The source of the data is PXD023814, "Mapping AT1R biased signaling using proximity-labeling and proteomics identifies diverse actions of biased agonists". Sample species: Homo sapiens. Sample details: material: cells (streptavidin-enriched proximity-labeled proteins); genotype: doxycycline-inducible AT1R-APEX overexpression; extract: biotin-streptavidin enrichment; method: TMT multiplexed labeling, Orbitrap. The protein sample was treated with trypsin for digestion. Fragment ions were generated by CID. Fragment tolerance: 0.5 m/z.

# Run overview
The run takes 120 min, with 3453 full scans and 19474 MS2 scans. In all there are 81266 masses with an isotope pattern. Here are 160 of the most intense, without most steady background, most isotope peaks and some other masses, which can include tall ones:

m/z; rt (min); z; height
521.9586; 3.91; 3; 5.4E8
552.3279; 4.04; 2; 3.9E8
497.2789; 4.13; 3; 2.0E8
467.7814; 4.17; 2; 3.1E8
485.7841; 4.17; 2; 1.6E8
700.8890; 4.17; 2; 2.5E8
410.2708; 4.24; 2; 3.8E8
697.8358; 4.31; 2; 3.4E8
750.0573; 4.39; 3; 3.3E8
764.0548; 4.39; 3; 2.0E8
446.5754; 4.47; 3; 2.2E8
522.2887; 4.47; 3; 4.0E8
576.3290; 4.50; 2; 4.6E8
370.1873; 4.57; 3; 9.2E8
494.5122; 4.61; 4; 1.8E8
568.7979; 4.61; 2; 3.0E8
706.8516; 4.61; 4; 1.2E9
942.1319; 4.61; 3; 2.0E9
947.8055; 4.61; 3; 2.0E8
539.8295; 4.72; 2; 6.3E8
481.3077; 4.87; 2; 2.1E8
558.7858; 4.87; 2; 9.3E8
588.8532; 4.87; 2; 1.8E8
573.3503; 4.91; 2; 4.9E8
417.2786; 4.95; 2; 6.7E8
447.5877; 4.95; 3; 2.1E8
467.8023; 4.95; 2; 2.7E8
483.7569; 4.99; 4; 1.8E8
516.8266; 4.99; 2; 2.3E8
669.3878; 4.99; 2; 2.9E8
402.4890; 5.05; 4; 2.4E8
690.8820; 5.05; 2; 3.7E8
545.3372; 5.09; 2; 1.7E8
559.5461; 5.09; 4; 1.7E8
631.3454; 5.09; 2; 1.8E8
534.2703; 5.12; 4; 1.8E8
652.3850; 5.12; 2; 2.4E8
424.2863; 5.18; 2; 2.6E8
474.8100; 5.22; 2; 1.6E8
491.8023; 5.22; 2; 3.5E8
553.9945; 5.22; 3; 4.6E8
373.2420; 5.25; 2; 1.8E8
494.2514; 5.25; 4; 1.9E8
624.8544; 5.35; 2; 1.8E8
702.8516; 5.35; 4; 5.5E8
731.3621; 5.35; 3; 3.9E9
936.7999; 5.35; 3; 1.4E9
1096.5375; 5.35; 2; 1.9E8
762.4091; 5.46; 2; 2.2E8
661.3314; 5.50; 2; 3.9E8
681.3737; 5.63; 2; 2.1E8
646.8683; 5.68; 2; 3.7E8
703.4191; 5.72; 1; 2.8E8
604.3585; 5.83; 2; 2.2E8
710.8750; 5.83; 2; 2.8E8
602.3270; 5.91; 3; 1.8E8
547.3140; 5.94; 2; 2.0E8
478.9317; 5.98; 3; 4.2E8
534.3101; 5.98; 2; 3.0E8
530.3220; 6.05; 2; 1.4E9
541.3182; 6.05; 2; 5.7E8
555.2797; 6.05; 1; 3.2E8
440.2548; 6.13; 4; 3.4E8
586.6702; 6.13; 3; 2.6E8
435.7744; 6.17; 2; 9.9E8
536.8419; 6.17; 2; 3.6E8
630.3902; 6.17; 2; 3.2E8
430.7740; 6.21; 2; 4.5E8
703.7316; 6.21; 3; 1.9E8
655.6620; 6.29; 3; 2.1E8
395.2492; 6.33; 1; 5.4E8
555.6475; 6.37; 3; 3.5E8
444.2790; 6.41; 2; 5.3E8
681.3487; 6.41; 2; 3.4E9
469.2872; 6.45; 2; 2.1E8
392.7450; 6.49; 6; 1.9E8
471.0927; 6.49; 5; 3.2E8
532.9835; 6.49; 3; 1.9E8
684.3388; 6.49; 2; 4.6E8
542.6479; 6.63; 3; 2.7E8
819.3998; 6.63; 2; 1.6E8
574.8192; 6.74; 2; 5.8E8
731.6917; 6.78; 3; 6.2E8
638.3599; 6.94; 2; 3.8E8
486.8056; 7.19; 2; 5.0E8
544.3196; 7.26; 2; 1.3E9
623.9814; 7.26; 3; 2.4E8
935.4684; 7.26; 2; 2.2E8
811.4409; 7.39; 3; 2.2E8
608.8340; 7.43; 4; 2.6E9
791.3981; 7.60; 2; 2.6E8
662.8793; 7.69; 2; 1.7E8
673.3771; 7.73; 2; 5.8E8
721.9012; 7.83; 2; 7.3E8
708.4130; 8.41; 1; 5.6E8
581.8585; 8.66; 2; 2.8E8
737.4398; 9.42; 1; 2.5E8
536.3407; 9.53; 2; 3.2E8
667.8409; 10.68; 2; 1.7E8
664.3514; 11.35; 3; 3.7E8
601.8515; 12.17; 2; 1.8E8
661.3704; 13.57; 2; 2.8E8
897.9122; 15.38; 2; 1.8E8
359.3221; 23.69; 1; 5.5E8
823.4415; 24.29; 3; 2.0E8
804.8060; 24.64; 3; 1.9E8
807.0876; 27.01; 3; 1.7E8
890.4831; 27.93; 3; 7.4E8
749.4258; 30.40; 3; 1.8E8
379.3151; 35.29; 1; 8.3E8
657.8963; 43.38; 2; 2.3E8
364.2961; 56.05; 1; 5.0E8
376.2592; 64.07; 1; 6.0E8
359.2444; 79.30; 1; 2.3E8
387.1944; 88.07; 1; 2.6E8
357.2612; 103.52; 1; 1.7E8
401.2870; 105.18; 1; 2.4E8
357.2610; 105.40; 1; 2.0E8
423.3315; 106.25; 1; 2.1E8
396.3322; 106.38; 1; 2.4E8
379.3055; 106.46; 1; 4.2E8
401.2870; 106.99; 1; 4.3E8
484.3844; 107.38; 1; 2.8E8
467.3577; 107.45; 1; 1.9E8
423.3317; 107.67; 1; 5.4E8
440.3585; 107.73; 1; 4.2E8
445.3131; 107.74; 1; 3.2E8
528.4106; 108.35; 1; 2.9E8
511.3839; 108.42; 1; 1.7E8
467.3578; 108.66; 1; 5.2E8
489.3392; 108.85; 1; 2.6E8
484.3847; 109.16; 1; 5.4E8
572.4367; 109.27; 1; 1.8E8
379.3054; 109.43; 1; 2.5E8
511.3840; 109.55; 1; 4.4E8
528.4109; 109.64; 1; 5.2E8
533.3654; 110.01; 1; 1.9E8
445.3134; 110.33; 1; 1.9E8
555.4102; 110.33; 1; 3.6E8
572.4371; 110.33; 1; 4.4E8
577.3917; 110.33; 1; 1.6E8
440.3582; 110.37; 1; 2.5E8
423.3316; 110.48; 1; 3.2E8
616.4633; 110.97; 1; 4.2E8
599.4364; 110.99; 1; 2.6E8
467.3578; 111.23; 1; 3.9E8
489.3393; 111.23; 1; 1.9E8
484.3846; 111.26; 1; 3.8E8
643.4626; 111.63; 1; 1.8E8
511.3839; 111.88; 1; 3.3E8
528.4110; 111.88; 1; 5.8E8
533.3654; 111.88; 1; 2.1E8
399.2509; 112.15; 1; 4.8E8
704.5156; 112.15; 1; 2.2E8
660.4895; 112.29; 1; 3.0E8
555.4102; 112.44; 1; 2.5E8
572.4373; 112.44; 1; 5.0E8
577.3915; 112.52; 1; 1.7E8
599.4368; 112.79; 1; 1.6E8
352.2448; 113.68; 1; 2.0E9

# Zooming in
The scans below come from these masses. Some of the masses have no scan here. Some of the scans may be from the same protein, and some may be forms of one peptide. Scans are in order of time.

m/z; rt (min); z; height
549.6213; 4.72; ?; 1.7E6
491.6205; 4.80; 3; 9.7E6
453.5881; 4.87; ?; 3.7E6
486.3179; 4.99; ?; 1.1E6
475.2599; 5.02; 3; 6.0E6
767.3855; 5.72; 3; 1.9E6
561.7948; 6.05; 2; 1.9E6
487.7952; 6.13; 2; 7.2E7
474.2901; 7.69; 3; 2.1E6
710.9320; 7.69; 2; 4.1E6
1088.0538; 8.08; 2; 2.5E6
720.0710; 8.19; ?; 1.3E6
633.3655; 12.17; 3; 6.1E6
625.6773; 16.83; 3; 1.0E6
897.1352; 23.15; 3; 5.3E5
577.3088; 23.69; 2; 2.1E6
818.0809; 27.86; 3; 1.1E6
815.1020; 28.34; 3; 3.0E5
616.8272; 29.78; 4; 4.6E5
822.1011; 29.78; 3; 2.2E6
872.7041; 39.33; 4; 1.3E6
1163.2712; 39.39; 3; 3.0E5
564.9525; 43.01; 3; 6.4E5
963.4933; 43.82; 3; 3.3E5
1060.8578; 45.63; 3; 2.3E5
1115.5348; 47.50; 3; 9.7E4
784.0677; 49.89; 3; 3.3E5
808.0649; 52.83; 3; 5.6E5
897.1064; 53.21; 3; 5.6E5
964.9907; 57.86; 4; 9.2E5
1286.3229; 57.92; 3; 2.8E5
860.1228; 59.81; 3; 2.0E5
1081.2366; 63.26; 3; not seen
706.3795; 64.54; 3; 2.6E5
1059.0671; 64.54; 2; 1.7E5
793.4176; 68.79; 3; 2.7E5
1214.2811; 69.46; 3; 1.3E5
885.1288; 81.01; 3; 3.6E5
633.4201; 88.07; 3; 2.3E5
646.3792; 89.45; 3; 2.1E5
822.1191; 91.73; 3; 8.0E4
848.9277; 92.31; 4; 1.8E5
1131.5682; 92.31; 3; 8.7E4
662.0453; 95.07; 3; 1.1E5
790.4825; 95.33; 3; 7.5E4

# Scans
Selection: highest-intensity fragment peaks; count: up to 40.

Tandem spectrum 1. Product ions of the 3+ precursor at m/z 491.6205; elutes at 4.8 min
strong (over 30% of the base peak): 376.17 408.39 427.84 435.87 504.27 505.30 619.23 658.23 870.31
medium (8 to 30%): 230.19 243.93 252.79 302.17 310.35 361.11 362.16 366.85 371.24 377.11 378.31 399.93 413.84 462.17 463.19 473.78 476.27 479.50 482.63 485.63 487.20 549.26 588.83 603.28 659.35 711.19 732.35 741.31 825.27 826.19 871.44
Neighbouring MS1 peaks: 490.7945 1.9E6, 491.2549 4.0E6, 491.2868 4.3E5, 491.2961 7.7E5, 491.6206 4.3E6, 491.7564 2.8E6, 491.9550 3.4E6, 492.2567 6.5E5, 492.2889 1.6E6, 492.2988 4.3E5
Top candidate: [TMT6plex]-VNSQPVNEK[TMT6plex]
Chance of being right: 80%
Other possibilities: [TMT6plex]-PQNTAEVQK[TMT6plex], 5%
The evidence is split between these peptides.
Source protein: Protein cordon-bleu (COBL, O75128), if the peptide is right
What each peak is for the first candidate:
y3^2+: 310.35
y1: 376.17
y1 M+1: 377.11
b5^2+: 378.31
y5^2+: 408.39
b6^2+: 427.84
p-H2O^3+: 485.63
y2-H2O: 487.20
b8^2+: 549.26
y3: 619.23
b4: 658.23
b4 M+1: 659.35

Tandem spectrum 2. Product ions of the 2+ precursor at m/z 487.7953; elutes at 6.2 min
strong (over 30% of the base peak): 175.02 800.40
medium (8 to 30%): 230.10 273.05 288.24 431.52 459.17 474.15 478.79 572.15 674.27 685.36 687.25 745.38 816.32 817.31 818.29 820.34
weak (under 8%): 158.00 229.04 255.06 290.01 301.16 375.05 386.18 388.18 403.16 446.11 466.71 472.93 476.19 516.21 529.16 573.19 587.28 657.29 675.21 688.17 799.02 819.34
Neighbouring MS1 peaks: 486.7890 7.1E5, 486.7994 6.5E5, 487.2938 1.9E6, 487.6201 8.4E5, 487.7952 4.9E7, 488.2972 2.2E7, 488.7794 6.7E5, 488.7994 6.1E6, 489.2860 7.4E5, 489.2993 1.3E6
Top candidate: [TMT6plex]-ASALIDR
Chance of being right: 99%
Source protein: Band 4.1-like protein 3 (EPB41L3, Q9Y2J2) (or a close relative)
What each peak is:
y1-NH3: 158.00
y1: 175.02
y2-NH3 or a1: 273.05
b1: 301.16
y3-NH3: 386.18
b2: 388.18
y3: 403.16
b3: 459.17
p-H2O^2+: 478.79
y4: 516.21
b4: 572.15
b4 M+1: 573.19
y5: 587.28
y6: 674.27
y6 M+1: 675.21
b5: 685.36
b6: 800.40

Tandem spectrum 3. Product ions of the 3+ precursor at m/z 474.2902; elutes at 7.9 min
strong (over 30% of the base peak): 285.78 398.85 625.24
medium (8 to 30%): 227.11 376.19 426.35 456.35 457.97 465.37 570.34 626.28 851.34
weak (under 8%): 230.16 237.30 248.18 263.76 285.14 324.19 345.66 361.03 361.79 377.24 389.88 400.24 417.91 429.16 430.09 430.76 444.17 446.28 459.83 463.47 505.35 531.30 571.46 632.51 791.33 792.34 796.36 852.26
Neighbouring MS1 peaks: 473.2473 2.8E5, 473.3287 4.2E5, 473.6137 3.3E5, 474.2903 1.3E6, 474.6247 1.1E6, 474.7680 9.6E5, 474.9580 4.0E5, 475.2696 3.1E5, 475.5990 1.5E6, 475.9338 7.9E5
Top candidate: [TMT6plex]-AGAPVPEPPK[TMT6plex]
Chance of being right: 99%
Source protein: Band 4.1-like protein 3 (EPB41L3, Q9Y2J2)
What each peak is:
y3^2+: 285.78
b6^2+: 361.79
y1: 376.19
y5^2+: 398.85
b7^2+: 426.35
b3: 429.16
y3: 570.34
y3 M+1: 571.46
b5: 625.24
b5 M+1: 626.28
y5: 796.36
b7: 851.34
b7 M+1: 852.26

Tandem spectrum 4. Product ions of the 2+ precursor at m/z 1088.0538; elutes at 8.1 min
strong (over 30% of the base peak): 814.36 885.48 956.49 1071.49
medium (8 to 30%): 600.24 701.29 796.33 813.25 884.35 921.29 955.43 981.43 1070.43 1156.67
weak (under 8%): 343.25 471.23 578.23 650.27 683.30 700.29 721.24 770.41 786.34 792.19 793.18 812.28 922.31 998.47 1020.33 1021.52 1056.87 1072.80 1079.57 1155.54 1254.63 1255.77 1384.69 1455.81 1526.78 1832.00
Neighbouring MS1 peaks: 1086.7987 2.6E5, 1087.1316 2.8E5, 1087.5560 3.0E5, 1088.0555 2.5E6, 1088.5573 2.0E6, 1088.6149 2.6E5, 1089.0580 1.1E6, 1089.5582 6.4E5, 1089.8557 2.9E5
Top candidate: [TMT6plex]-DSMSAAEVGTGQYATTK[TMT6plex]
Chance of being right: 90%
Source protein: a variant or close relative of Band 4.1-like protein 3 (EPB41L3, Q9Y2J2)
What each peak is:
y3: 578.23
b4: 650.27
y11-H2O^2+: 683.30
b5: 721.24
b6: 792.19
y5: 812.28
b7: 921.29
b8: 1020.33
y9: 1155.54
y10: 1254.63
b13: 1526.78

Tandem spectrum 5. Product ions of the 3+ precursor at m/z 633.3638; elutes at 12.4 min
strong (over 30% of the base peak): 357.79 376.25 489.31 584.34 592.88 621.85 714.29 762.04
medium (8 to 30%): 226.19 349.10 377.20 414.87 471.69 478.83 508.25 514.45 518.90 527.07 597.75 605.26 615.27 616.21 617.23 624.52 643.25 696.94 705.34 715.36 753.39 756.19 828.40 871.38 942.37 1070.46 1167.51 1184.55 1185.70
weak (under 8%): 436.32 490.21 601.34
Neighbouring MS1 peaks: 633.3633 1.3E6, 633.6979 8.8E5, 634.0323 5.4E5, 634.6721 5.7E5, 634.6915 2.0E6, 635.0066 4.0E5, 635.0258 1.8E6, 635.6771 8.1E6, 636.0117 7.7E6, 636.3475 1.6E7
Top candidate: [TMT6plex]-IGNEIDAQNPQIK[TMT6plex]
Chance of being right: 99%
Source protein: Synaptosomal-associated protein 23 (SNAP23, O00161)
What each peak is:
y4^2+: 357.79
y1: 376.25
y1 M+1: 377.20
y5^2+: 414.87
b6^2+: 436.32
b7^2+: 471.69
y6^2+: 478.83
y2: 489.31
y2 M+1: 490.21
y7^2+: 514.45
b9^2+: 592.88
a4: 615.27
y3: 617.23
b4: 643.25
b11^2+: 705.34
y4: 714.29
y4 M+1: 715.36
b12^2+: 762.04
y5: 828.40
b6: 871.38
b7: 942.37
b8: 1070.46
b9-NH3: 1167.51
b9: 1184.55
b9 M+1: 1185.70

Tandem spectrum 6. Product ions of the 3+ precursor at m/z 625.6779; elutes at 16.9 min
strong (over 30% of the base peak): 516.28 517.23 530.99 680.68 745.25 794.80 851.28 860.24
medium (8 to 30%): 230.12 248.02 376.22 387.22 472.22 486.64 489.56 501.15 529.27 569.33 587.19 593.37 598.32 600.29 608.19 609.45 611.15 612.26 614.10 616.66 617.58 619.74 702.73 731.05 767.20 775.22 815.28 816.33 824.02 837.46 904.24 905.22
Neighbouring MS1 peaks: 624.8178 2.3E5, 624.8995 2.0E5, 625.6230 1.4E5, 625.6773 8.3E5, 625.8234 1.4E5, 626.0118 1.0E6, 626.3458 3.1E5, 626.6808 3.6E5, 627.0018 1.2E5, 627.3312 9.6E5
Top candidate: [TMT6plex]-IEGVFERPSDEVIR
Chance of being right: 99%
Source protein: Inositol-tetrakisphosphate 1-kinase (ITPK1, Q13572)
What each peak is:
y3: 387.22
b2: 472.22
y4: 516.28
b3: 529.27
b7^2+: 530.99
p-H2O^3+: 619.74
b10^2+: 680.68
b11^2+: 745.25
b12^2+: 794.80
y7: 815.28
b13^2+: 851.28

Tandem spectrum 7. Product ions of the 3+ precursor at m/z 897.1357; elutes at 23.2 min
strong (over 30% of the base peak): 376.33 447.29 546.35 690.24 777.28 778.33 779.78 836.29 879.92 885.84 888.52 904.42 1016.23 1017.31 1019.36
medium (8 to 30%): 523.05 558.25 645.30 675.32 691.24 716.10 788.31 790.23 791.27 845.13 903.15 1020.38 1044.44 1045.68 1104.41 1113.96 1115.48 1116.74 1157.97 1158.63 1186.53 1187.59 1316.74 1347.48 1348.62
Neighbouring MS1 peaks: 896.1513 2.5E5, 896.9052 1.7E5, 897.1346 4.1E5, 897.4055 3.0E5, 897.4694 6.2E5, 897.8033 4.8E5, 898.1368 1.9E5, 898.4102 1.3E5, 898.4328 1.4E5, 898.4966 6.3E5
Top candidate: [TMT6plex]-C[Carbamidomethyl]AALASQIAAEQNLDNDEGLK[TMT6plex]
Chance of being right: 99%
Source protein: Programmed cell death 6-interacting protein (PDCD6IP, Q8WUM4)
What each peak is:
y1: 376.33
y3: 546.35
b4: 645.30
y4: 675.32
b5: 716.10
b13^2+: 779.78
y12^2+: 788.31
y5: 790.23
b14^2+: 836.29
y14^2+: 879.92
y6: 904.42
y7: 1019.36
y7 M+1: 1020.38
b8: 1044.44
b20^2+: 1157.97
b10: 1186.53

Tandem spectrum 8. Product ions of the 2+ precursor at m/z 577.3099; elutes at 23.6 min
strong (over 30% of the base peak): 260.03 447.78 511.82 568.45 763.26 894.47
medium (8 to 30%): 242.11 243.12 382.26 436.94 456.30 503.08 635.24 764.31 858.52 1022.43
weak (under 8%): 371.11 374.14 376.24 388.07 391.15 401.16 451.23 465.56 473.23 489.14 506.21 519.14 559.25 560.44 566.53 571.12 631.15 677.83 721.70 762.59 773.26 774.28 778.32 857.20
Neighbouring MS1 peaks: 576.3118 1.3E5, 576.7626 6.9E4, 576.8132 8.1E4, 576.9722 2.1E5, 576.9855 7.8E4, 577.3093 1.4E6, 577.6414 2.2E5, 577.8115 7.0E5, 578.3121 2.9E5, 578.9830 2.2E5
Top candidate: [TMT6plex]-YLEQMQI
Chance of being right: 99%
Source protein: Amyloid beta precursor like protein 2 (APLP2, Q06481)
What each peak is:
y2-H2O: 242.11
y2: 260.03
y3-NH3: 374.14
y3: 391.15
b2: 506.21
y4: 519.14
p-H2O^2+: 568.45
y5-NH3: 631.15
b3: 635.24
b4: 763.26
b4 M+1: 764.31
b5: 894.47
b6: 1022.43

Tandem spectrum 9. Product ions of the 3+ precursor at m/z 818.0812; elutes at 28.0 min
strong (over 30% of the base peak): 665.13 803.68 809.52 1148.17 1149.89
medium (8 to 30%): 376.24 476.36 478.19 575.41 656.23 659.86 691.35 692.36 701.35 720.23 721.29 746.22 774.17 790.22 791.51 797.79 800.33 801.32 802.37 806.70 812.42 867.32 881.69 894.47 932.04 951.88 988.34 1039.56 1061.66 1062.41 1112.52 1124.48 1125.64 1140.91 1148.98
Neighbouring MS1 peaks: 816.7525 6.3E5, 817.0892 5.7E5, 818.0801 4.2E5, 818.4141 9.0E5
Top candidate: [TMT6plex]-TFLETSTDTAVTNEWEK[TMT6plex] plus a sodium ion in place of a proton (+21.982 Da), site not determined
Chance of being right: 30%
Source protein: Band 4.1-like protein 3 (EPB41L3, Q9Y2J2), if the peptide is right
What each peak is:
y1: 376.24
b2: 478.19
y9^2+: 665.13
y3: 691.35
y3 M+1: 692.36
b4: 720.23
p-H2O^3+: 812.42
y13^2+: 867.32
b14^2+: 881.69
y15^2+: 988.34
y16^2+: 1061.66
b8: 1124.48

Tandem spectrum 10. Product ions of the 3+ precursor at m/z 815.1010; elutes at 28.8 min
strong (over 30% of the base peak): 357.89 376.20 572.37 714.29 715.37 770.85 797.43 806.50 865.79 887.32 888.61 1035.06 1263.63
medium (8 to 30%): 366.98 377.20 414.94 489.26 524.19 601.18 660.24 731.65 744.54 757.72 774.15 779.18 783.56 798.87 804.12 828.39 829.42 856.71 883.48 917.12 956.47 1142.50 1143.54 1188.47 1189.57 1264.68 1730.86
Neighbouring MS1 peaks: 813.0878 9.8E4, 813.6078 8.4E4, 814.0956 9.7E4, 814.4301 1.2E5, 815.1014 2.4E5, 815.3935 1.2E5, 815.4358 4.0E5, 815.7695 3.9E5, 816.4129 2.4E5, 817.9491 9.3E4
Relative to scan 5, the neutral mass is about 545.21 Da heavier. Shared peaks include scan 5's y1, y2, y4, y4^2+, y5 and y5^2+. Moved by the same mass, divided by the ion's charge: that scan's b4 to 1188.47 (b9 here), b7^2+ to 744.54 (b12^2+ here), b9^2+ to 865.79 (b14^2+ here).
Top candidate: [TMT6plex]-DMALNIGN[Deamidated]EIDAQNPQIK[TMT6plex]
Chance of being right: 80%
Other possibilities: [TMT6plex]-DMALN[Deamidated]IGNEIDAQNPQIK[TMT6plex], 10%
The site of the modification is ambiguous.
Source protein: Synaptosomal-associated protein 23 (SNAP23, O00161)
What each peak is for the first candidate:
y4^2+: 357.89
y1: 376.20
y1 M+1: 377.20
y5^2+: 414.94
y2: 489.26
b4: 660.24
y4: 714.29
y4 M+1: 715.37
b12^2+: 744.54
b5: 774.15
y12^2+: 779.18
y5: 828.39
b14^2+: 865.79
y14-H2O^2+: 883.48
b6: 887.32
y6: 956.47
y8: 1142.50
b9: 1188.47

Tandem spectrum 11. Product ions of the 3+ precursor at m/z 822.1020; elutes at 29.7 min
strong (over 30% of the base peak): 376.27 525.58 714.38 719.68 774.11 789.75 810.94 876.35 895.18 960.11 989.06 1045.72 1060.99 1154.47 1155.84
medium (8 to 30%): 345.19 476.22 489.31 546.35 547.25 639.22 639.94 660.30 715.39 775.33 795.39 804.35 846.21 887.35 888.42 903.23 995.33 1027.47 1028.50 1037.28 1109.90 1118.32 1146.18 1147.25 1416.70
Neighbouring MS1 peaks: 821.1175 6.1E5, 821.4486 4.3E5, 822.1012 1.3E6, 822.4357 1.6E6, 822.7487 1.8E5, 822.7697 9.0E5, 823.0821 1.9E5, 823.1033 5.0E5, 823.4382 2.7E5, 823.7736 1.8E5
Against scan 5, this peptide measures about 566.21 Da heavier. The peaks in common include scan 5's y1, y2 and y4. Shifted by that mass, divided by the ion's charge: scan 5's b6^2+ to 719.68 (b11^2+ here), b9^2+ to 876.35 (b14^2+ here).
Top candidate: [TMT6plex]-DMALNIGNEIDAQNPQIK[TMT6plex] with a sodium ion in place of a proton (+21.982 Da) (unlocalised)
Chance of being right: 90%
Source protein: Synaptosomal-associated protein 23 (SNAP23, O00161)
What each peak is:
b1: 345.19
y1: 376.27
b2: 476.22
y2: 489.31
b3: 547.25
y9^2+: 639.22
b4: 660.30
y4: 714.38
b11^2+: 719.68
y12^2+: 789.75
y13^2+: 846.21
b14^2+: 876.35
b6: 887.35
y14^2+: 903.23
y16^2+: 995.33
y7: 1027.47
y17^2+: 1060.99

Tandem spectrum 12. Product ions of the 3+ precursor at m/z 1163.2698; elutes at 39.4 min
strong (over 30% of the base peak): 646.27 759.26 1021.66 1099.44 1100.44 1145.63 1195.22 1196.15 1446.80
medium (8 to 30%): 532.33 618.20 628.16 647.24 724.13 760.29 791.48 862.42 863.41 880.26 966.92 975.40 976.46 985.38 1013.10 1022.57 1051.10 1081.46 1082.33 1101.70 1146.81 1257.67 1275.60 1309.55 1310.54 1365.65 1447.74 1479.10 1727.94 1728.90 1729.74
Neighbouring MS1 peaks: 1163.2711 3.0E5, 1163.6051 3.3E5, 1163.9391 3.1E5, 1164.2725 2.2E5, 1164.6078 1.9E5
Top candidate: [TMT6plex]-SGNSALPQDPLHPGC[Carbamidomethyl]PENLEGILTNDVGK[TMT6plex]
Chance of being right: 90%
Source protein: Multidrug and toxin extrusion protein 1 (SLC47A1, Q96FL8)
What each peak is:
y3: 532.33
a5: 618.20
b5-H2O: 628.16
b5: 646.27
b12^2+: 724.13
b6: 759.26
b6 M+1: 760.29
y6: 862.42
y6 M+1: 863.41
y7: 975.40
y7 M+1: 976.46
b17-NH3^2+ or b17-H2O^2+: 985.38
y17^2+: 1021.66
b18^2+: 1051.10
b9-NH3: 1082.33
b9: 1099.44
b9 M+1: 1100.44
y9: 1145.63
y20^2+: 1195.22
b11: 1309.55
y23^2+: 1365.65
b12: 1446.80
b12 M+1: 1447.74
b26^2+: 1479.10
y14: 1727.94

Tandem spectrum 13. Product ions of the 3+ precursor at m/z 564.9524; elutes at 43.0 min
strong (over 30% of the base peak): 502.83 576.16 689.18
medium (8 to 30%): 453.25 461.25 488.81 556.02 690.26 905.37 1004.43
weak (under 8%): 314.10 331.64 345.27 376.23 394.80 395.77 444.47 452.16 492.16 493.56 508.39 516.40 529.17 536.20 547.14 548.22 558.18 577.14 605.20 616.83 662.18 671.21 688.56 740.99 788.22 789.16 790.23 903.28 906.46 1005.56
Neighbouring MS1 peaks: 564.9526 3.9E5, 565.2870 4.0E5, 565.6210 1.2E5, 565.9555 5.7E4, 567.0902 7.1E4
Top candidate: [TMT6plex]-EGALTSGC[Carbamidomethyl]DGDILR
Chance of being right: 35%
Source protein: Proton-associated sugar transporter A (SLC45A1, Q9Y2W3), if the peptide is right
What each peak is:
y8^2+: 453.25
b8^2+: 502.83
y4: 516.40
y6: 688.56
y8: 905.37
y8 M+1: 906.46

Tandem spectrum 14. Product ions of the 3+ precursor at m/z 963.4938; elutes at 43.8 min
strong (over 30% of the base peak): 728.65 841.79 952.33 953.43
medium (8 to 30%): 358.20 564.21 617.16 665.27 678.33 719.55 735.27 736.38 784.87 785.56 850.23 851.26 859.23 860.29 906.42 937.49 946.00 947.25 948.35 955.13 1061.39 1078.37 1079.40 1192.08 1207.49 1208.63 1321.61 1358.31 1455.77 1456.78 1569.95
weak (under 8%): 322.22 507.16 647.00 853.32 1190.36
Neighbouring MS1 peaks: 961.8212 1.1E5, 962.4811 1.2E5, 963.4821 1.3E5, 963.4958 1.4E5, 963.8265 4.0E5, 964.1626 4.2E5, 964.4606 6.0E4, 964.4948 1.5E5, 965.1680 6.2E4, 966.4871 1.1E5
Top candidate: [TMT6plex]-QPPLSTVPADGYILELDDGNGGQFR
Chance of being right: 99%
Source protein: E3 ubiquitin-protein ligase TRIM9 (TRIM9, Q9C026)
What each peak is:
y2: 322.22
b1: 358.20
y4: 507.16
y5: 564.21
b11^2+: 647.00
b4: 665.27
y6: 678.33
b12-H2O^2+: 719.55
b12^2+: 728.65
y7: 735.27
y7 M+1: 736.38
b13^2+: 784.87
b14^2+: 841.79
y8: 850.23
y8 M+1: 851.26
b6: 853.32
b15^2+: 906.42
y9-H2O: 947.25
y9-NH3: 948.35
b7: 952.33
b7 M+1: 953.43
y10-NH3: 1061.39
y10: 1078.37
y10 M+1: 1079.40
y11-NH3: 1190.36
b21^2+: 1192.08
y11: 1207.49
y23-H2O^2+: 1208.63
b12: 1455.77

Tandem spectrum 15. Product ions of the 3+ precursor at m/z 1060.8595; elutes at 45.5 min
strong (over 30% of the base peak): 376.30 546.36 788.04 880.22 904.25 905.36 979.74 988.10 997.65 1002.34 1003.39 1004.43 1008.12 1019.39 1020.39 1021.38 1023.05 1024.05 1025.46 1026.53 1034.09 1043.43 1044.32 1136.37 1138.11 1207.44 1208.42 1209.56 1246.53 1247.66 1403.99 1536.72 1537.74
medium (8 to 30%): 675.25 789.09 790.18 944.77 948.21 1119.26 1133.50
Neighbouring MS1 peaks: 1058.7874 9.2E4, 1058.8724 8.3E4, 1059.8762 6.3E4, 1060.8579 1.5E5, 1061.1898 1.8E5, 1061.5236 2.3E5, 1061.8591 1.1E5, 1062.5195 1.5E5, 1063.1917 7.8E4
Relative to scan 7, the neutral mass is about 491.17 Da heavier. The peaks in common include that scan's y1, y3, y4, y5, y6, y7, y12^2+ and y14^2+. Shifted by that mass, divided by the ion's charge: scan 7's b4 to 1136.37 (b10 here), b5 to 1207.44 (b11 here), b13^2+ to 1025.46 (b19^2+ here).
Top candidate: SC[Carbamidomethyl]VLFNC[Carbamidomethyl]AALASQIAAEQNLDNDEGLK[TMT6plex]
Chance of being right: 90%
Source protein: Programmed cell death 6-interacting protein (PDCD6IP, Q8WUM4)
What each peak is:
y1: 376.30
y3: 546.36
y4: 675.25
y12^2+: 788.04
y5: 790.18
y14^2+: 880.22
y6: 904.25
y7: 1019.39
y7 M+1: 1020.39
y17^2+: 1023.05
b19^2+: 1025.46
b10-NH3: 1119.26
b10: 1136.37
b11: 1207.44
y9: 1246.53

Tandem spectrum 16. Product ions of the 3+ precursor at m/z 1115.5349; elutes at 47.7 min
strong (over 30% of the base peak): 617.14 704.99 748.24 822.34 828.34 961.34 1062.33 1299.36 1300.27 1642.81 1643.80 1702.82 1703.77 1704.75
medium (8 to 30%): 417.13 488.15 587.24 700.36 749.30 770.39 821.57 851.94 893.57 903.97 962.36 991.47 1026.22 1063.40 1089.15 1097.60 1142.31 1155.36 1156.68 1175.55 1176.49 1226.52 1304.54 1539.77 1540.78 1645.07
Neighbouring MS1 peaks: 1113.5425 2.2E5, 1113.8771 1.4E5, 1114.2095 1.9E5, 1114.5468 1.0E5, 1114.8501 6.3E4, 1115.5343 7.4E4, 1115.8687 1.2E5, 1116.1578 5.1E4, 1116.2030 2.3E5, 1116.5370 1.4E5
Top candidate: [TMT6plex]-EEVLQYC[Carbamidomethyl]QEMYPELQITNVMEANQR
Chance of being right: 99%
Source protein: Amyloid beta precursor like protein 2 (APLP2, Q06481)
What each peak is:
y3: 417.13
y4 or b2: 488.15
b3: 587.24
y5: 617.14
b4: 700.36
y6: 748.24
y6 M+1: 749.30
b10^2+: 770.39
y14^2+: 822.34
b5: 828.34
b11^2+: 851.94
y8: 961.34
y8 M+1: 962.36
b6: 991.47
y9: 1062.33
y9 M+1: 1063.40
y18^2+: 1097.60
b16^2+: 1142.31
y10: 1175.55
y10 M+1: 1176.49
b19^2+: 1299.36
y14: 1642.81
y14 M+1: 1643.80
b11: 1702.82
b11 M+1: 1703.77

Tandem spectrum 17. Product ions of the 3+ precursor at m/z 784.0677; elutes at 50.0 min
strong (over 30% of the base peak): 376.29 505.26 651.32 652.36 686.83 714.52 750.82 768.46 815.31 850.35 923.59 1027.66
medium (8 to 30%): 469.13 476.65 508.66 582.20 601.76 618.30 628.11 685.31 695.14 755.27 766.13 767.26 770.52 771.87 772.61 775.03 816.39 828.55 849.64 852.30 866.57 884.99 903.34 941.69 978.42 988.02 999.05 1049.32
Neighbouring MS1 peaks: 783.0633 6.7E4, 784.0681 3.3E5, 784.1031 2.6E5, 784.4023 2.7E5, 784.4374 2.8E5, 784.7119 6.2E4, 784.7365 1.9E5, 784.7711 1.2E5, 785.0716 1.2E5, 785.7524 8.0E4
Top candidate: [TMT6plex]-TQN[Deamidated]DVDIADVAYYFEK[TMT6plex]
Chance of being right: 65%
Other possibilities: [TMT6plex]-TQ[Deamidated]NDVDIADVAYYFEK[TMT6plex], 20%
The site of the modification is ambiguous.
Source protein: Epithelial cell adhesion molecule (EPCAM, P16422)
What each peak is for the first candidate:
y1: 376.29
y2: 505.26
b9^2+: 601.76
b10^2+: 651.32
y3: 652.36
b11^2+: 686.83
b12^2+: 768.46
y4: 815.31
y4 M+1: 816.39
b13^2+: 850.35
b6: 903.34
b14^2+: 923.59
y5: 978.42
b15^2+: 988.02

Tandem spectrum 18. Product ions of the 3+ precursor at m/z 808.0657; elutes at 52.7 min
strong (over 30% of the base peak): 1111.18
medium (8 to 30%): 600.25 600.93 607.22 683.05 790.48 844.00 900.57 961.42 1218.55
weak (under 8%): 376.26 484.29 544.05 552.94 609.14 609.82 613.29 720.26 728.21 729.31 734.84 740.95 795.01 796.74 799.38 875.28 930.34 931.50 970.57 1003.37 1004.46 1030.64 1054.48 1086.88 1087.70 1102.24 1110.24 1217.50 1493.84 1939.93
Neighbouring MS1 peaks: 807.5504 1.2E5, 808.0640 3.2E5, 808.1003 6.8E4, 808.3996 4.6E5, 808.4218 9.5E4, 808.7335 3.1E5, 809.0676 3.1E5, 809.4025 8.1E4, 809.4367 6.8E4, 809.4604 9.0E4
Top candidate: [TMT6plex]-NEC[Carbamidomethyl]LEAGTLFQDPSFPAIPS
Chance of being right: 90%
Source protein: Calpain-2 catalytic subunit (CAPN2, P17655)
What each peak is:
y5: 484.29
b9-H2O^2+: 600.25
y6-H2O: 613.29
b10^2+: 683.05
b4-H2O: 728.21
b13-H2O^2+: 844.00
b5: 875.28
y9: 930.34
b15-H2O^2+ or b15-NH3^2+: 961.42
b7: 1003.37
b9: 1217.50

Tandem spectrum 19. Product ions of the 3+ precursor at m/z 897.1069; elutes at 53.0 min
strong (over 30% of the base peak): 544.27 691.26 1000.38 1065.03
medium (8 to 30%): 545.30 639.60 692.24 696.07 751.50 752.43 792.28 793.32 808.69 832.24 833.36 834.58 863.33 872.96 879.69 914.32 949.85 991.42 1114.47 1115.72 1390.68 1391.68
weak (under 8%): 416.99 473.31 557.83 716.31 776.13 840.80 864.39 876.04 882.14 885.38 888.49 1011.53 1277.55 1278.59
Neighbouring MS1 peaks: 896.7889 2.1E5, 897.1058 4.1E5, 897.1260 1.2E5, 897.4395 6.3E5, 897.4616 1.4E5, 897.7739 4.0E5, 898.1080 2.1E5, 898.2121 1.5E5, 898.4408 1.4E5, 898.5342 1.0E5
Top candidate: [TMT6plex]-LELEDEGVYIC[Carbamidomethyl]EFATFPTGNR
Chance of being right: 90%
Source protein: Nectin-1 (NECTIN1, Q15223)
What each peak is:
y5: 544.27
y5 M+1: 545.30
b8^2+: 557.83
y6: 691.26
y6 M+1: 692.24
b10^2+: 696.07
b11^2+: 776.13
y7: 792.28
y7 M+1: 793.32
b12^2+: 840.80
y8: 863.33
y8 M+1: 864.39
b13^2+: 914.32
b14^2+: 949.85
b15-H2O^2+ or b15-NH3^2+: 991.42
b15^2+: 1000.38
b8: 1114.47
b9: 1277.55
b10: 1390.68

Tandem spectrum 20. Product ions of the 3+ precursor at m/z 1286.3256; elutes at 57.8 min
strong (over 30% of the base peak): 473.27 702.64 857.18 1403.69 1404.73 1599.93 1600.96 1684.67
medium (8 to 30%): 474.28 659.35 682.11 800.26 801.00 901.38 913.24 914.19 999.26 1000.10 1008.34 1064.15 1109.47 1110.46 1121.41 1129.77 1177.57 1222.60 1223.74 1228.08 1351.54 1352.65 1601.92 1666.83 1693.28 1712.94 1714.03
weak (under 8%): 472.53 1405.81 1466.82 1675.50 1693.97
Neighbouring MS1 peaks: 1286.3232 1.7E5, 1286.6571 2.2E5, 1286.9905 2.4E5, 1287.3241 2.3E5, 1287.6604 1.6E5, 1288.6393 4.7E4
Top candidate: [TMT6plex]-YSSDPTGALTEDSIDDTFLPVPEYINQSVPK[TMT6plex]
Chance of being right: 90%
Source protein: Epidermal growth factor receptor (EGFR, P00533)
What each peak is:
y2: 473.27
y2 M+1: 474.28
y4: 659.35
b4: 682.11
y10^2+: 702.64
y12^2+: 800.26
y13^2+: 857.18
y6: 901.38
b17^2+: 999.26
b8: 1008.34
b18-H2O^2+: 1064.15
b9: 1121.41
b19^2+: 1129.77
y8: 1177.57
b10: 1222.60
b21^2+: 1228.08
b11: 1351.54
b11 M+1: 1352.65
y10: 1403.69
y10 M+1: 1404.73
b12: 1466.82
y12 or b27^2+: 1599.93
b14: 1666.83
b29^2+: 1693.28
y13: 1712.94

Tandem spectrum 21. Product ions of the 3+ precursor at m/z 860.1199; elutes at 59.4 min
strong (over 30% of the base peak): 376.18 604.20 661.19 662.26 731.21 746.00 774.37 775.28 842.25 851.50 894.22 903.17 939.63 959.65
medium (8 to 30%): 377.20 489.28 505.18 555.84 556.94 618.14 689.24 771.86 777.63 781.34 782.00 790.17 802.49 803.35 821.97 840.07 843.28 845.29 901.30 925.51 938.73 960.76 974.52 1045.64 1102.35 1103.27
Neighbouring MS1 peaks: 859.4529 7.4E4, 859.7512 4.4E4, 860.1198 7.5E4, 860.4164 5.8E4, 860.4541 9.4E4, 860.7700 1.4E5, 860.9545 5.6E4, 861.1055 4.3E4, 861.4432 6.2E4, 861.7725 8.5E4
Top candidate: [TMT6plex]-EDEMEENLTQVGSILGN[Deamidated]LK[TMT6plex]
Chance of being right: 85%
Source protein: Synaptosomal-associated protein 23 (SNAP23, O00161)
What each peak is:
y1: 376.18
y1 M+1: 377.20
y2: 489.28
y3: 604.20
y4 or b9^2+: 661.19
y5: 774.37
y5 M+1: 775.28
b12^2+: 803.35
b5-H2O: 845.29
b14^2+: 903.17
b15^2+: 959.65
y7: 974.52
b17^2+: 1045.64

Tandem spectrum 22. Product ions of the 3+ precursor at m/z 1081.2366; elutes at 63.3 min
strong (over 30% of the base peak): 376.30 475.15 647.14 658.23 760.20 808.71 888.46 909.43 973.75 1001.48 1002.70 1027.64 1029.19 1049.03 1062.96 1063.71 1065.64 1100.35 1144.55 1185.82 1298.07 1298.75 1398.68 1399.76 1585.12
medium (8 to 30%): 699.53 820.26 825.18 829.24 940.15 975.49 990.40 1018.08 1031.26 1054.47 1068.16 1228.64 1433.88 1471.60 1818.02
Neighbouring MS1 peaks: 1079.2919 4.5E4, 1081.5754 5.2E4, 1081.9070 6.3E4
Top candidate: [TMT6plex]-EEAVAEDVLNVDAWQDGAVLQIGDVK[TMT6plex]
Chance of being right: 99%
Source protein: 2',5'-phosphodiesterase 12 (PDE12, Q6L8Q7)
What each peak is:
y1: 376.30
y2: 475.15
y4: 647.14
b4: 658.23
y5: 760.20
y13-H2O^2+: 820.26
y13^2+: 829.24
y6: 888.46
y7: 1001.48
y17^2+: 1029.19
b8-H2O: 1054.47
y8: 1100.35
y10: 1228.64
b22^2+: 1298.07
b11: 1398.68
b11 M+1: 1399.76
b25^2+ or y25-NH3^2+: 1433.88
y12: 1471.60

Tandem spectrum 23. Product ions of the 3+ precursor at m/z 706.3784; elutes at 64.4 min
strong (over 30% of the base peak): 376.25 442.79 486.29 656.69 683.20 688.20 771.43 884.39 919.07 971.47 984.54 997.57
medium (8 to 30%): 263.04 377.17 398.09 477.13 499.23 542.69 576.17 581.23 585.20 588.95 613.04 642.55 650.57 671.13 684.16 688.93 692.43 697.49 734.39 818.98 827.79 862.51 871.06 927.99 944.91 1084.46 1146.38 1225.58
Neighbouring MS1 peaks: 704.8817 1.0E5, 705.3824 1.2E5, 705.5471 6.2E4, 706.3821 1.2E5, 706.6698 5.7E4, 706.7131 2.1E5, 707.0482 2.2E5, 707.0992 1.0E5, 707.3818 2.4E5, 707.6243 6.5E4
Top candidate: [TMT6plex]-EPTVDISPDTVGTLSLIM
Chance of being right: 90%
Source protein: Programmed cell death 6-interacting protein (PDCD6IP, Q8WUM4)
What each peak is:
y2: 263.04
y3: 376.25
y3 M+1: 377.17
b6^2+: 442.79
b7^2+: 486.29
y5: 576.17
b11-H2O^2+: 683.20
b11^2+: 692.43
y7: 734.39
b5 or b13^2+: 771.43
b14-H2O^2+: 818.98
b14^2+: 827.79
b15-H2O^2+: 862.51
b6: 884.39
b16-H2O^2+: 919.07
b16^2+: 927.99
b7: 971.47
b17^2+: 984.54
y11: 1146.38

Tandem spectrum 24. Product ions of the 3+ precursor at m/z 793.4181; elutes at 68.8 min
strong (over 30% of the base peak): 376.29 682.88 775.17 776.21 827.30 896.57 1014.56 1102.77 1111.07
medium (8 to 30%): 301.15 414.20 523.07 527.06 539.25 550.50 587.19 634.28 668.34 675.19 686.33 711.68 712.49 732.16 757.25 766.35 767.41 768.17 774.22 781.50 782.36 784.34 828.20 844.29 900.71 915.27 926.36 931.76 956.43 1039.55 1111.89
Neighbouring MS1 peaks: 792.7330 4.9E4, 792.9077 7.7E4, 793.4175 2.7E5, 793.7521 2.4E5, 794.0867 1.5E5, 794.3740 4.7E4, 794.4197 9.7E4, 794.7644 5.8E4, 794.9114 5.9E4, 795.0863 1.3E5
Top candidate: [TMT6plex]-ALINADELASDVAGAEALLDR with a sodium ion in place of a proton (+21.982 Da); the site is not settled
Chance of being right: 90%
Source protein: Spectrin alpha chain, non-erythrocytic 1 (SPTAN1, Q13813)
What each peak is:
b1: 301.15
b2: 414.20
y5: 587.19
b11^2+: 682.88
y14^2+: 711.68
b12^2+: 732.16
y15^2+: 776.21
b6: 827.30
b6 M+1: 828.20
y8: 844.29
b16^2+: 896.57
y9: 915.27
y18^2+: 926.36
b17^2+: 931.76
b7: 956.43
y10: 1014.56
y20^2+: 1039.55
b20^2+: 1102.77

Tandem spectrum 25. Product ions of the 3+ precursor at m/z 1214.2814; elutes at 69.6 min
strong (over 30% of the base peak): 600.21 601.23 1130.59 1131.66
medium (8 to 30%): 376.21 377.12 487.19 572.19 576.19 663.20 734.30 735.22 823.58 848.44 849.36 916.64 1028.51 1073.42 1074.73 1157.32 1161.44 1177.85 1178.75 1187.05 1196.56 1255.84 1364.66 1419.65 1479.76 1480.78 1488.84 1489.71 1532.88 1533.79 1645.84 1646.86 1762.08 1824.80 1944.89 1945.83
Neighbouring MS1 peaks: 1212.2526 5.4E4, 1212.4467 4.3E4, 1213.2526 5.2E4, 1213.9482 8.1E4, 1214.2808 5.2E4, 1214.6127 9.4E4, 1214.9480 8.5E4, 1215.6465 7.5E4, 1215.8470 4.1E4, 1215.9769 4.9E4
Top candidate: [TMT6plex]-EQLPPM[Oxidation]SEDFLLDALSEDFSGPQNASSLK[TMT6plex] via the M+1 peak
Chance of being right: 98%
Source protein: Calpastatin (CAST, P20810)
What each peak is:
y1: 376.21
y1 M+1: 377.12
b2: 487.19
a3: 572.19
y3: 576.19
b3: 600.21
b3 M+1: 601.23
y4: 663.20
y5: 734.30
b12^2+: 823.58
y6: 848.44
y6 M+1: 849.36
b14^2+: 916.64
b7: 1028.51
y8: 1073.42
y9: 1130.59
y9 M+1: 1131.66
b8: 1157.32
b20^2+: 1255.84
y11: 1364.66
b10: 1419.65
y12: 1479.76
b26^2+: 1532.88
b12: 1645.84
b15: 1944.89
b15 M+1: 1945.83

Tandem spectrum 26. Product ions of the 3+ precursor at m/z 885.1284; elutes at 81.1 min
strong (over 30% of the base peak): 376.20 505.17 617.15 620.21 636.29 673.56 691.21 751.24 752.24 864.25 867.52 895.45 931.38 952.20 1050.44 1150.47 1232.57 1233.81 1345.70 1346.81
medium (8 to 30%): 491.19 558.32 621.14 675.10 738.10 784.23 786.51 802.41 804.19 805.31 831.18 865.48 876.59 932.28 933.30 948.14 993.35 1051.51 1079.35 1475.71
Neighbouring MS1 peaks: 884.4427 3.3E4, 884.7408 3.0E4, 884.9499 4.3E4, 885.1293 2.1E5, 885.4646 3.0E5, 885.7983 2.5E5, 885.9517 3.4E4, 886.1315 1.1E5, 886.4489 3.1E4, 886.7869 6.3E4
Top candidate: [TMT6plex]-VINDLFSDVLEEGELDMEK[TMT6plex]
Chance of being right: 99%
Source protein: Anillin (ANLN, Q9NQW6)
What each peak is:
y1: 376.20
y2: 505.17
b9^2+: 617.15
y3: 636.29
b10^2+: 673.56
b11^2+: 738.10
y4: 751.24
y4 M+1: 752.24
b5: 784.23
b12^2+: 802.41
b13^2+: 831.18
y5: 864.25
b14^2+: 895.45
b6: 931.38
b6 M+1: 932.28
b15^2+: 952.20
y6: 993.35
y7: 1050.44
y7 M+1: 1051.51
b9: 1232.57
b10: 1345.70

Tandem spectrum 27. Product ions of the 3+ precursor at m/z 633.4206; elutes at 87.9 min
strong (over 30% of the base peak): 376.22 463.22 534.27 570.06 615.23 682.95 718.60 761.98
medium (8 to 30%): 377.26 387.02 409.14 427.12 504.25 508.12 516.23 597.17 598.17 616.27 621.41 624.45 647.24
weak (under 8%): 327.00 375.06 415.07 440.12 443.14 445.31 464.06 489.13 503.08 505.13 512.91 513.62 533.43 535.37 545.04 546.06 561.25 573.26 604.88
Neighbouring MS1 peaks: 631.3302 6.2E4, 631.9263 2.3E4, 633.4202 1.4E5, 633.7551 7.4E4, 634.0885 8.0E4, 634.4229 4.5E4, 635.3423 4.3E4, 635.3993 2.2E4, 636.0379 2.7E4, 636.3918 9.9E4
Top candidate: [TMT6plex]-LQLVGITALLLASK[TMT6plex]
Chance of being right: 90%
Source protein: G2/mitotic-specific cyclin-B2 (CCNB2, O95067)
What each peak is:
y1: 376.22
y1 M+1: 377.26
y2-H2O: 445.31
y2: 463.22
y2 M+1: 464.06
b8-H2O^2+: 504.25
y3-H2O: 516.23
y3: 534.27
y3 M+1: 535.37
b9^2+: 570.06
y4: 647.24
b11^2+: 682.95
b12^2+: 718.60
b13^2+: 761.98

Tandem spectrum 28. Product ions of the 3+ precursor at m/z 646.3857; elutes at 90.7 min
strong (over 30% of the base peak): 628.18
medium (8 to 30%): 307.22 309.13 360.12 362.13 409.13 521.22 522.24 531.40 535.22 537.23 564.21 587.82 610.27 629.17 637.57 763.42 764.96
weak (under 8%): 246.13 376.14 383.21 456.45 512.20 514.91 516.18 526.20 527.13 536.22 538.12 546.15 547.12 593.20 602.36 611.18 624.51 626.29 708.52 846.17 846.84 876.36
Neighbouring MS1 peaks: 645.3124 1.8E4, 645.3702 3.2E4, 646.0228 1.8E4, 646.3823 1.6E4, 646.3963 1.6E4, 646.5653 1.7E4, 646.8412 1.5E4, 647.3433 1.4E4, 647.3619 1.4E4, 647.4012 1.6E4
Top candidate: [TMT6plex]-LATFVTQALIQLYAR
Chance of being right: 90%
Source protein: Exportin-7 (XPO7, Q9UIA9)
What each peak is:
y2: 246.13
y3: 409.13
b8^2+: 531.40
b9^2+: 587.82
b11^2+: 708.52
y6: 763.42
b12^2+: 764.96
y7: 876.36

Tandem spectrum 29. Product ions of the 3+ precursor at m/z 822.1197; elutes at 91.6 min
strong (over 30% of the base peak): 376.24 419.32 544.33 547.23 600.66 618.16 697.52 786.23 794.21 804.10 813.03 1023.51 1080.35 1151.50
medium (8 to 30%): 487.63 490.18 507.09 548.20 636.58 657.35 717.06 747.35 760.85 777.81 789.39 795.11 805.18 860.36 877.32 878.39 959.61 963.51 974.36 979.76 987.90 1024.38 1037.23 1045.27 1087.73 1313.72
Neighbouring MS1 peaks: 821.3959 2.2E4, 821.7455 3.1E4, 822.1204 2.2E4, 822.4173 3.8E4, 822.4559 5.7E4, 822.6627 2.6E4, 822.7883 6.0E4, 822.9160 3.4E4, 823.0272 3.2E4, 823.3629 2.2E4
Top candidate: [TMT6plex]-GSFLILGGLLLNC[Carbamidomethyl]C[Carbamidomethyl]VAGALMR
Chance of being right: 99%
Source protein: Monocarboxylate transporter 1 (SLC16A1, P53985)
What each peak is:
y3: 419.32
y4: 490.18
b9^2+: 544.33
y5: 547.23
y5 M+1: 548.20
b10^2+: 600.66
y6: 618.16
b11^2+: 657.35
b5: 747.35
b13^2+: 794.21
b6 or y8-NH3: 860.36
y8: 877.32
b16^2+: 959.61
b8: 974.36
b17^2+: 987.90
b18^2+: 1023.51
b19^2+: 1080.35
b9: 1087.73
y10: 1151.50
b11: 1313.72

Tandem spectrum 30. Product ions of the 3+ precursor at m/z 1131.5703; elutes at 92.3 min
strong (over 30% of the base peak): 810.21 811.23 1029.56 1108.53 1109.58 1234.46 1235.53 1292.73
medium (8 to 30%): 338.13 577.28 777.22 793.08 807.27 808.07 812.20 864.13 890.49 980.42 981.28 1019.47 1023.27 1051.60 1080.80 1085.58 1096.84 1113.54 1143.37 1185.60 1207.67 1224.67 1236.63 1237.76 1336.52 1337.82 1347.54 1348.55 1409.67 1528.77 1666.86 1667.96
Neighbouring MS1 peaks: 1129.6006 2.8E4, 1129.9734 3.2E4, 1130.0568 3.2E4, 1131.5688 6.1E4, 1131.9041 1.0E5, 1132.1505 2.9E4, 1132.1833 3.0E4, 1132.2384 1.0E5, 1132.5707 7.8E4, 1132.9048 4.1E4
Top candidate: [TMT6plex]-EAFAELQTDIHELTNDLDGAGIPFLDYR
Chance of being right: 99%
Source protein: Plexin-A1 (PLXNA1, Q9UIW2)
What each peak is:
y2: 338.13
b3: 577.28
b5: 777.22
b12^2+: 807.27
y6: 810.21
y6 M+1: 811.23
b13^2+: 864.13
y16^2+ or b6: 890.49
y8: 980.42
y8 M+1: 981.28
y18^2+: 1023.27
y9: 1051.60
b17^2+: 1085.58
y10: 1108.53
y10 M+1: 1109.58
b18^2+: 1143.37
b9: 1234.46
b21^2+: 1235.53
y12: 1336.52
b10: 1347.54
b10 M+1: 1348.55
y15: 1666.86
y15 M+1: 1667.96

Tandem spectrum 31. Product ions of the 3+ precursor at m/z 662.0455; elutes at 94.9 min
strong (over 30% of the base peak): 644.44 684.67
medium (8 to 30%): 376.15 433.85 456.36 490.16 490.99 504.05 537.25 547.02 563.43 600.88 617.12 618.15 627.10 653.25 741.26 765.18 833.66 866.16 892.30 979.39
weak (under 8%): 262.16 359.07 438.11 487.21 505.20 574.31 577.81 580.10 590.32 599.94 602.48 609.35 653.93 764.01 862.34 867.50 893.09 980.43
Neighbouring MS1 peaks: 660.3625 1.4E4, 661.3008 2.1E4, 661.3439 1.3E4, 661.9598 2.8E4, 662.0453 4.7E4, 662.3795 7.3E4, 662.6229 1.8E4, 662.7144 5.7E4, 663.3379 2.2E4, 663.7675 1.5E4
Top candidate: [TMT6plex]-FVYQVLIQFLQNSR
Chance of being right: 99%
Source protein: Tyrosine-protein phosphatase non-receptor type 14 (PTPN14, Q15678)
What each peak is:
y3-NH3: 359.07
y3: 376.15
b6^2+: 490.16
y4: 504.05
y4 M+1: 505.20
b7^2+: 547.02
y10^2+: 609.35
y5: 617.12
b9^2+: 684.67
b10^2+: 741.26
b12^2+: 862.34
y7: 892.30
b6: 979.39
b6 M+1: 980.43

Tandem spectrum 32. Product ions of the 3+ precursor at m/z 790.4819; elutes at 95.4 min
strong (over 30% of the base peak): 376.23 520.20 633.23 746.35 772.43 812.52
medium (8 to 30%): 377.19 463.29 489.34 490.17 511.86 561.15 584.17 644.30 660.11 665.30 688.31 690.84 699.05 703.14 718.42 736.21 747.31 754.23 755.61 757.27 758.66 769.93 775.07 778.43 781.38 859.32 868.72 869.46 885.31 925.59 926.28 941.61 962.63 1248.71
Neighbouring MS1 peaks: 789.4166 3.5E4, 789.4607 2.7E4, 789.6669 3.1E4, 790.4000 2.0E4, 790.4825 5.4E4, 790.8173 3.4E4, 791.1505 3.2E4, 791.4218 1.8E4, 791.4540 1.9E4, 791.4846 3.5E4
Top candidate: [TMT6plex]-ITTVIQHVFQNLILGSK[TMT6plex]
Chance of being right: 99%
Source protein: Centromere protein H (CENPH, Q9H3R5)
What each peak is:
y1: 376.23
y1 M+1: 377.19
y2: 463.29
b7^2+: 511.86
y3: 520.20
b8^2+: 561.15
y4: 633.23
b4: 644.30
b10^2+: 699.05
y5: 746.35
y5 M+1: 747.31
b11^2+: 755.61
b5: 757.27
b12^2+: 812.52
y6: 859.32
b13^2+: 869.46
b6: 885.31
b14^2+: 925.59
y9: 1248.71

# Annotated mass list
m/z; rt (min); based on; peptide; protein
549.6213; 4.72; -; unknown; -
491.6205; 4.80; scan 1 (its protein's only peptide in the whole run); [TMT6plex]-VNSQPVNEK[TMT6plex] (uncertain); COBL, if the peptide is right (rests on one peptide)
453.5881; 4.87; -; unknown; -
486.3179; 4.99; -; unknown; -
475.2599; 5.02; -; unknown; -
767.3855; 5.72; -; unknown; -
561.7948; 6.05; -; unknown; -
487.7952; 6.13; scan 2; [TMT6plex]-ASALIDR; EPB41L3 (or a close relative)
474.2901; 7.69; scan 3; [TMT6plex]-AGAPVPEPPK[TMT6plex]; EPB41L3
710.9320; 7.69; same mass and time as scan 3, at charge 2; [TMT6plex]-AGAPVPEPPK[TMT6plex]; EPB41L3
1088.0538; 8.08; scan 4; [TMT6plex]-DSMSAAEVGTGQYATTK[TMT6plex]; a variant or close relative of EPB41L3
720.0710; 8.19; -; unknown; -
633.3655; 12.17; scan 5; [TMT6plex]-IGNEIDAQNPQIK[TMT6plex]; SNAP23
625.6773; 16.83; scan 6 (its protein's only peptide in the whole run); [TMT6plex]-IEGVFERPSDEVIR; ITPK1 (rests on one peptide)
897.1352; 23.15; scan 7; [TMT6plex]-C[Carbamidomethyl]AALASQIAAEQNLDNDEGLK[TMT6plex]; PDCD6IP
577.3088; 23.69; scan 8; [TMT6plex]-YLEQMQI; APLP2
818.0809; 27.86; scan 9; [TMT6plex]-TFLETSTDTAVTNEWEK[TMT6plex] with a sodium ion in place of a proton (+21.982 Da) (unlocalised) (only a guess); EPB41L3, if the peptide is right
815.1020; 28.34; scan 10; [TMT6plex]-DMALNIGN[Deamidated]EIDAQNPQIK[TMT6plex] (site uncertain); SNAP23
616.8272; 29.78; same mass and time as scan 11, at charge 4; [TMT6plex]-DMALNIGNEIDAQNPQIK[TMT6plex] plus a sodium ion in place of a proton (+21.982 Da), site not determined; SNAP23
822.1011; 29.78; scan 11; [TMT6plex]-DMALNIGNEIDAQNPQIK[TMT6plex], carrying a sodium ion in place of a proton (+21.982 Da) at an undetermined site; SNAP23
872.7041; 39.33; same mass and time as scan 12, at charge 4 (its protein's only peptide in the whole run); [TMT6plex]-SGNSALPQDPLHPGC[Carbamidomethyl]PENLEGILTNDVGK[TMT6plex]; SLC47A1 (rests on one peptide)
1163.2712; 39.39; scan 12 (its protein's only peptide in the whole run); [TMT6plex]-SGNSALPQDPLHPGC[Carbamidomethyl]PENLEGILTNDVGK[TMT6plex]; SLC47A1 (rests on one peptide)
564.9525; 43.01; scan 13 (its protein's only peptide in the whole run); [TMT6plex]-EGALTSGC[Carbamidomethyl]DGDILR (only a guess); SLC45A1, if the peptide is right (rests on one peptide)
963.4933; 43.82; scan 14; [TMT6plex]-QPPLSTVPADGYILELDDGNGGQFR; TRIM9
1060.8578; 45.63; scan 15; SC[Carbamidomethyl]VLFNC[Carbamidomethyl]AALASQIAAEQNLDNDEGLK[TMT6plex]; PDCD6IP
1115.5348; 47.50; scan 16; [TMT6plex]-EEVLQYC[Carbamidomethyl]QEMYPELQITNVMEANQR; APLP2
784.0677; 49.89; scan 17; [TMT6plex]-TQN[Deamidated]DVDIADVAYYFEK[TMT6plex] (site uncertain); EPCAM
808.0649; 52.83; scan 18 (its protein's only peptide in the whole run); [TMT6plex]-NEC[Carbamidomethyl]LEAGTLFQDPSFPAIPS; CAPN2 (rests on one peptide)
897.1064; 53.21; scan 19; [TMT6plex]-LELEDEGVYIC[Carbamidomethyl]EFATFPTGNR; NECTIN1
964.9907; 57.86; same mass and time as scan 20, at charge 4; [TMT6plex]-YSSDPTGALTEDSIDDTFLPVPEYINQSVPK[TMT6plex]; EGFR
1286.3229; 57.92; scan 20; [TMT6plex]-YSSDPTGALTEDSIDDTFLPVPEYINQSVPK[TMT6plex]; EGFR
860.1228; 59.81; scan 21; [TMT6plex]-EDEMEENLTQVGSILGN[Deamidated]LK[TMT6plex]; SNAP23
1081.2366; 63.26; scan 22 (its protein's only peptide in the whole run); [TMT6plex]-EEAVAEDVLNVDAWQDGAVLQIGDVK[TMT6plex]; PDE12 (rests on one peptide)
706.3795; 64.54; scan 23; [TMT6plex]-EPTVDISPDTVGTLSLIM; PDCD6IP
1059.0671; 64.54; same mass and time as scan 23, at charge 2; [TMT6plex]-EPTVDISPDTVGTLSLIM; PDCD6IP
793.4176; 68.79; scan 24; [TMT6plex]-ALINADELASDVAGAEALLDR with a sodium ion in place of a proton (+21.982 Da) (unlocalised); SPTAN1
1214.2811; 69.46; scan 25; [TMT6plex]-EQLPPM[Oxidation]SEDFLLDALSEDFSGPQNASSLK[TMT6plex] via the M+1 peak; CAST
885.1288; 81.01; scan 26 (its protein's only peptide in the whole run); [TMT6plex]-VINDLFSDVLEEGELDMEK[TMT6plex]; ANLN (rests on one peptide)
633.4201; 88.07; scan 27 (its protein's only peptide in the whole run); [TMT6plex]-LQLVGITALLLASK[TMT6plex]; CCNB2 (rests on one peptide)
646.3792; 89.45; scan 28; [TMT6plex]-LATFVTQALIQLYAR; XPO7
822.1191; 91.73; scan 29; [TMT6plex]-GSFLILGGLLLNC[Carbamidomethyl]C[Carbamidomethyl]VAGALMR; SLC16A1
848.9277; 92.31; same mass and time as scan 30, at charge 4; [TMT6plex]-EAFAELQTDIHELTNDLDGAGIPFLDYR; PLXNA1
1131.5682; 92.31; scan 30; [TMT6plex]-EAFAELQTDIHELTNDLDGAGIPFLDYR; PLXNA1
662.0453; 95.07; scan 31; [TMT6plex]-FVYQVLIQFLQNSR; PTPN14
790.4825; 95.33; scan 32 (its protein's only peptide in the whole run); [TMT6plex]-ITTVIQHVFQNLILGSK[TMT6plex]; CENPH (rests on one peptide)

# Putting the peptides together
- Scans 2, 3 and 4: 3 peptides of Band 4.1-like protein 3 (EPB41L3, Q9Y2J2) or of its close relatives. Scan 9 may belong here too.
- Scans 5, 10, 11 and 21: 3 peptides of Synaptosomal-associated protein 23 (SNAP23, O00161). These scans cover residues 149-185 of its 211 residues.
- Scans 7, 15 and 23: 3 peptides of Programmed cell death 6-interacting protein (PDCD6IP, Q8WUM4). These scans cover residues 121-147 and 174-191 of its 868 residues.
- Scans 8 and 16: 2 peptides of Amyloid beta precursor like protein 2 (APLP2, Q06481). These scans cover residues 85-109 and 757-763 of its 763 residues.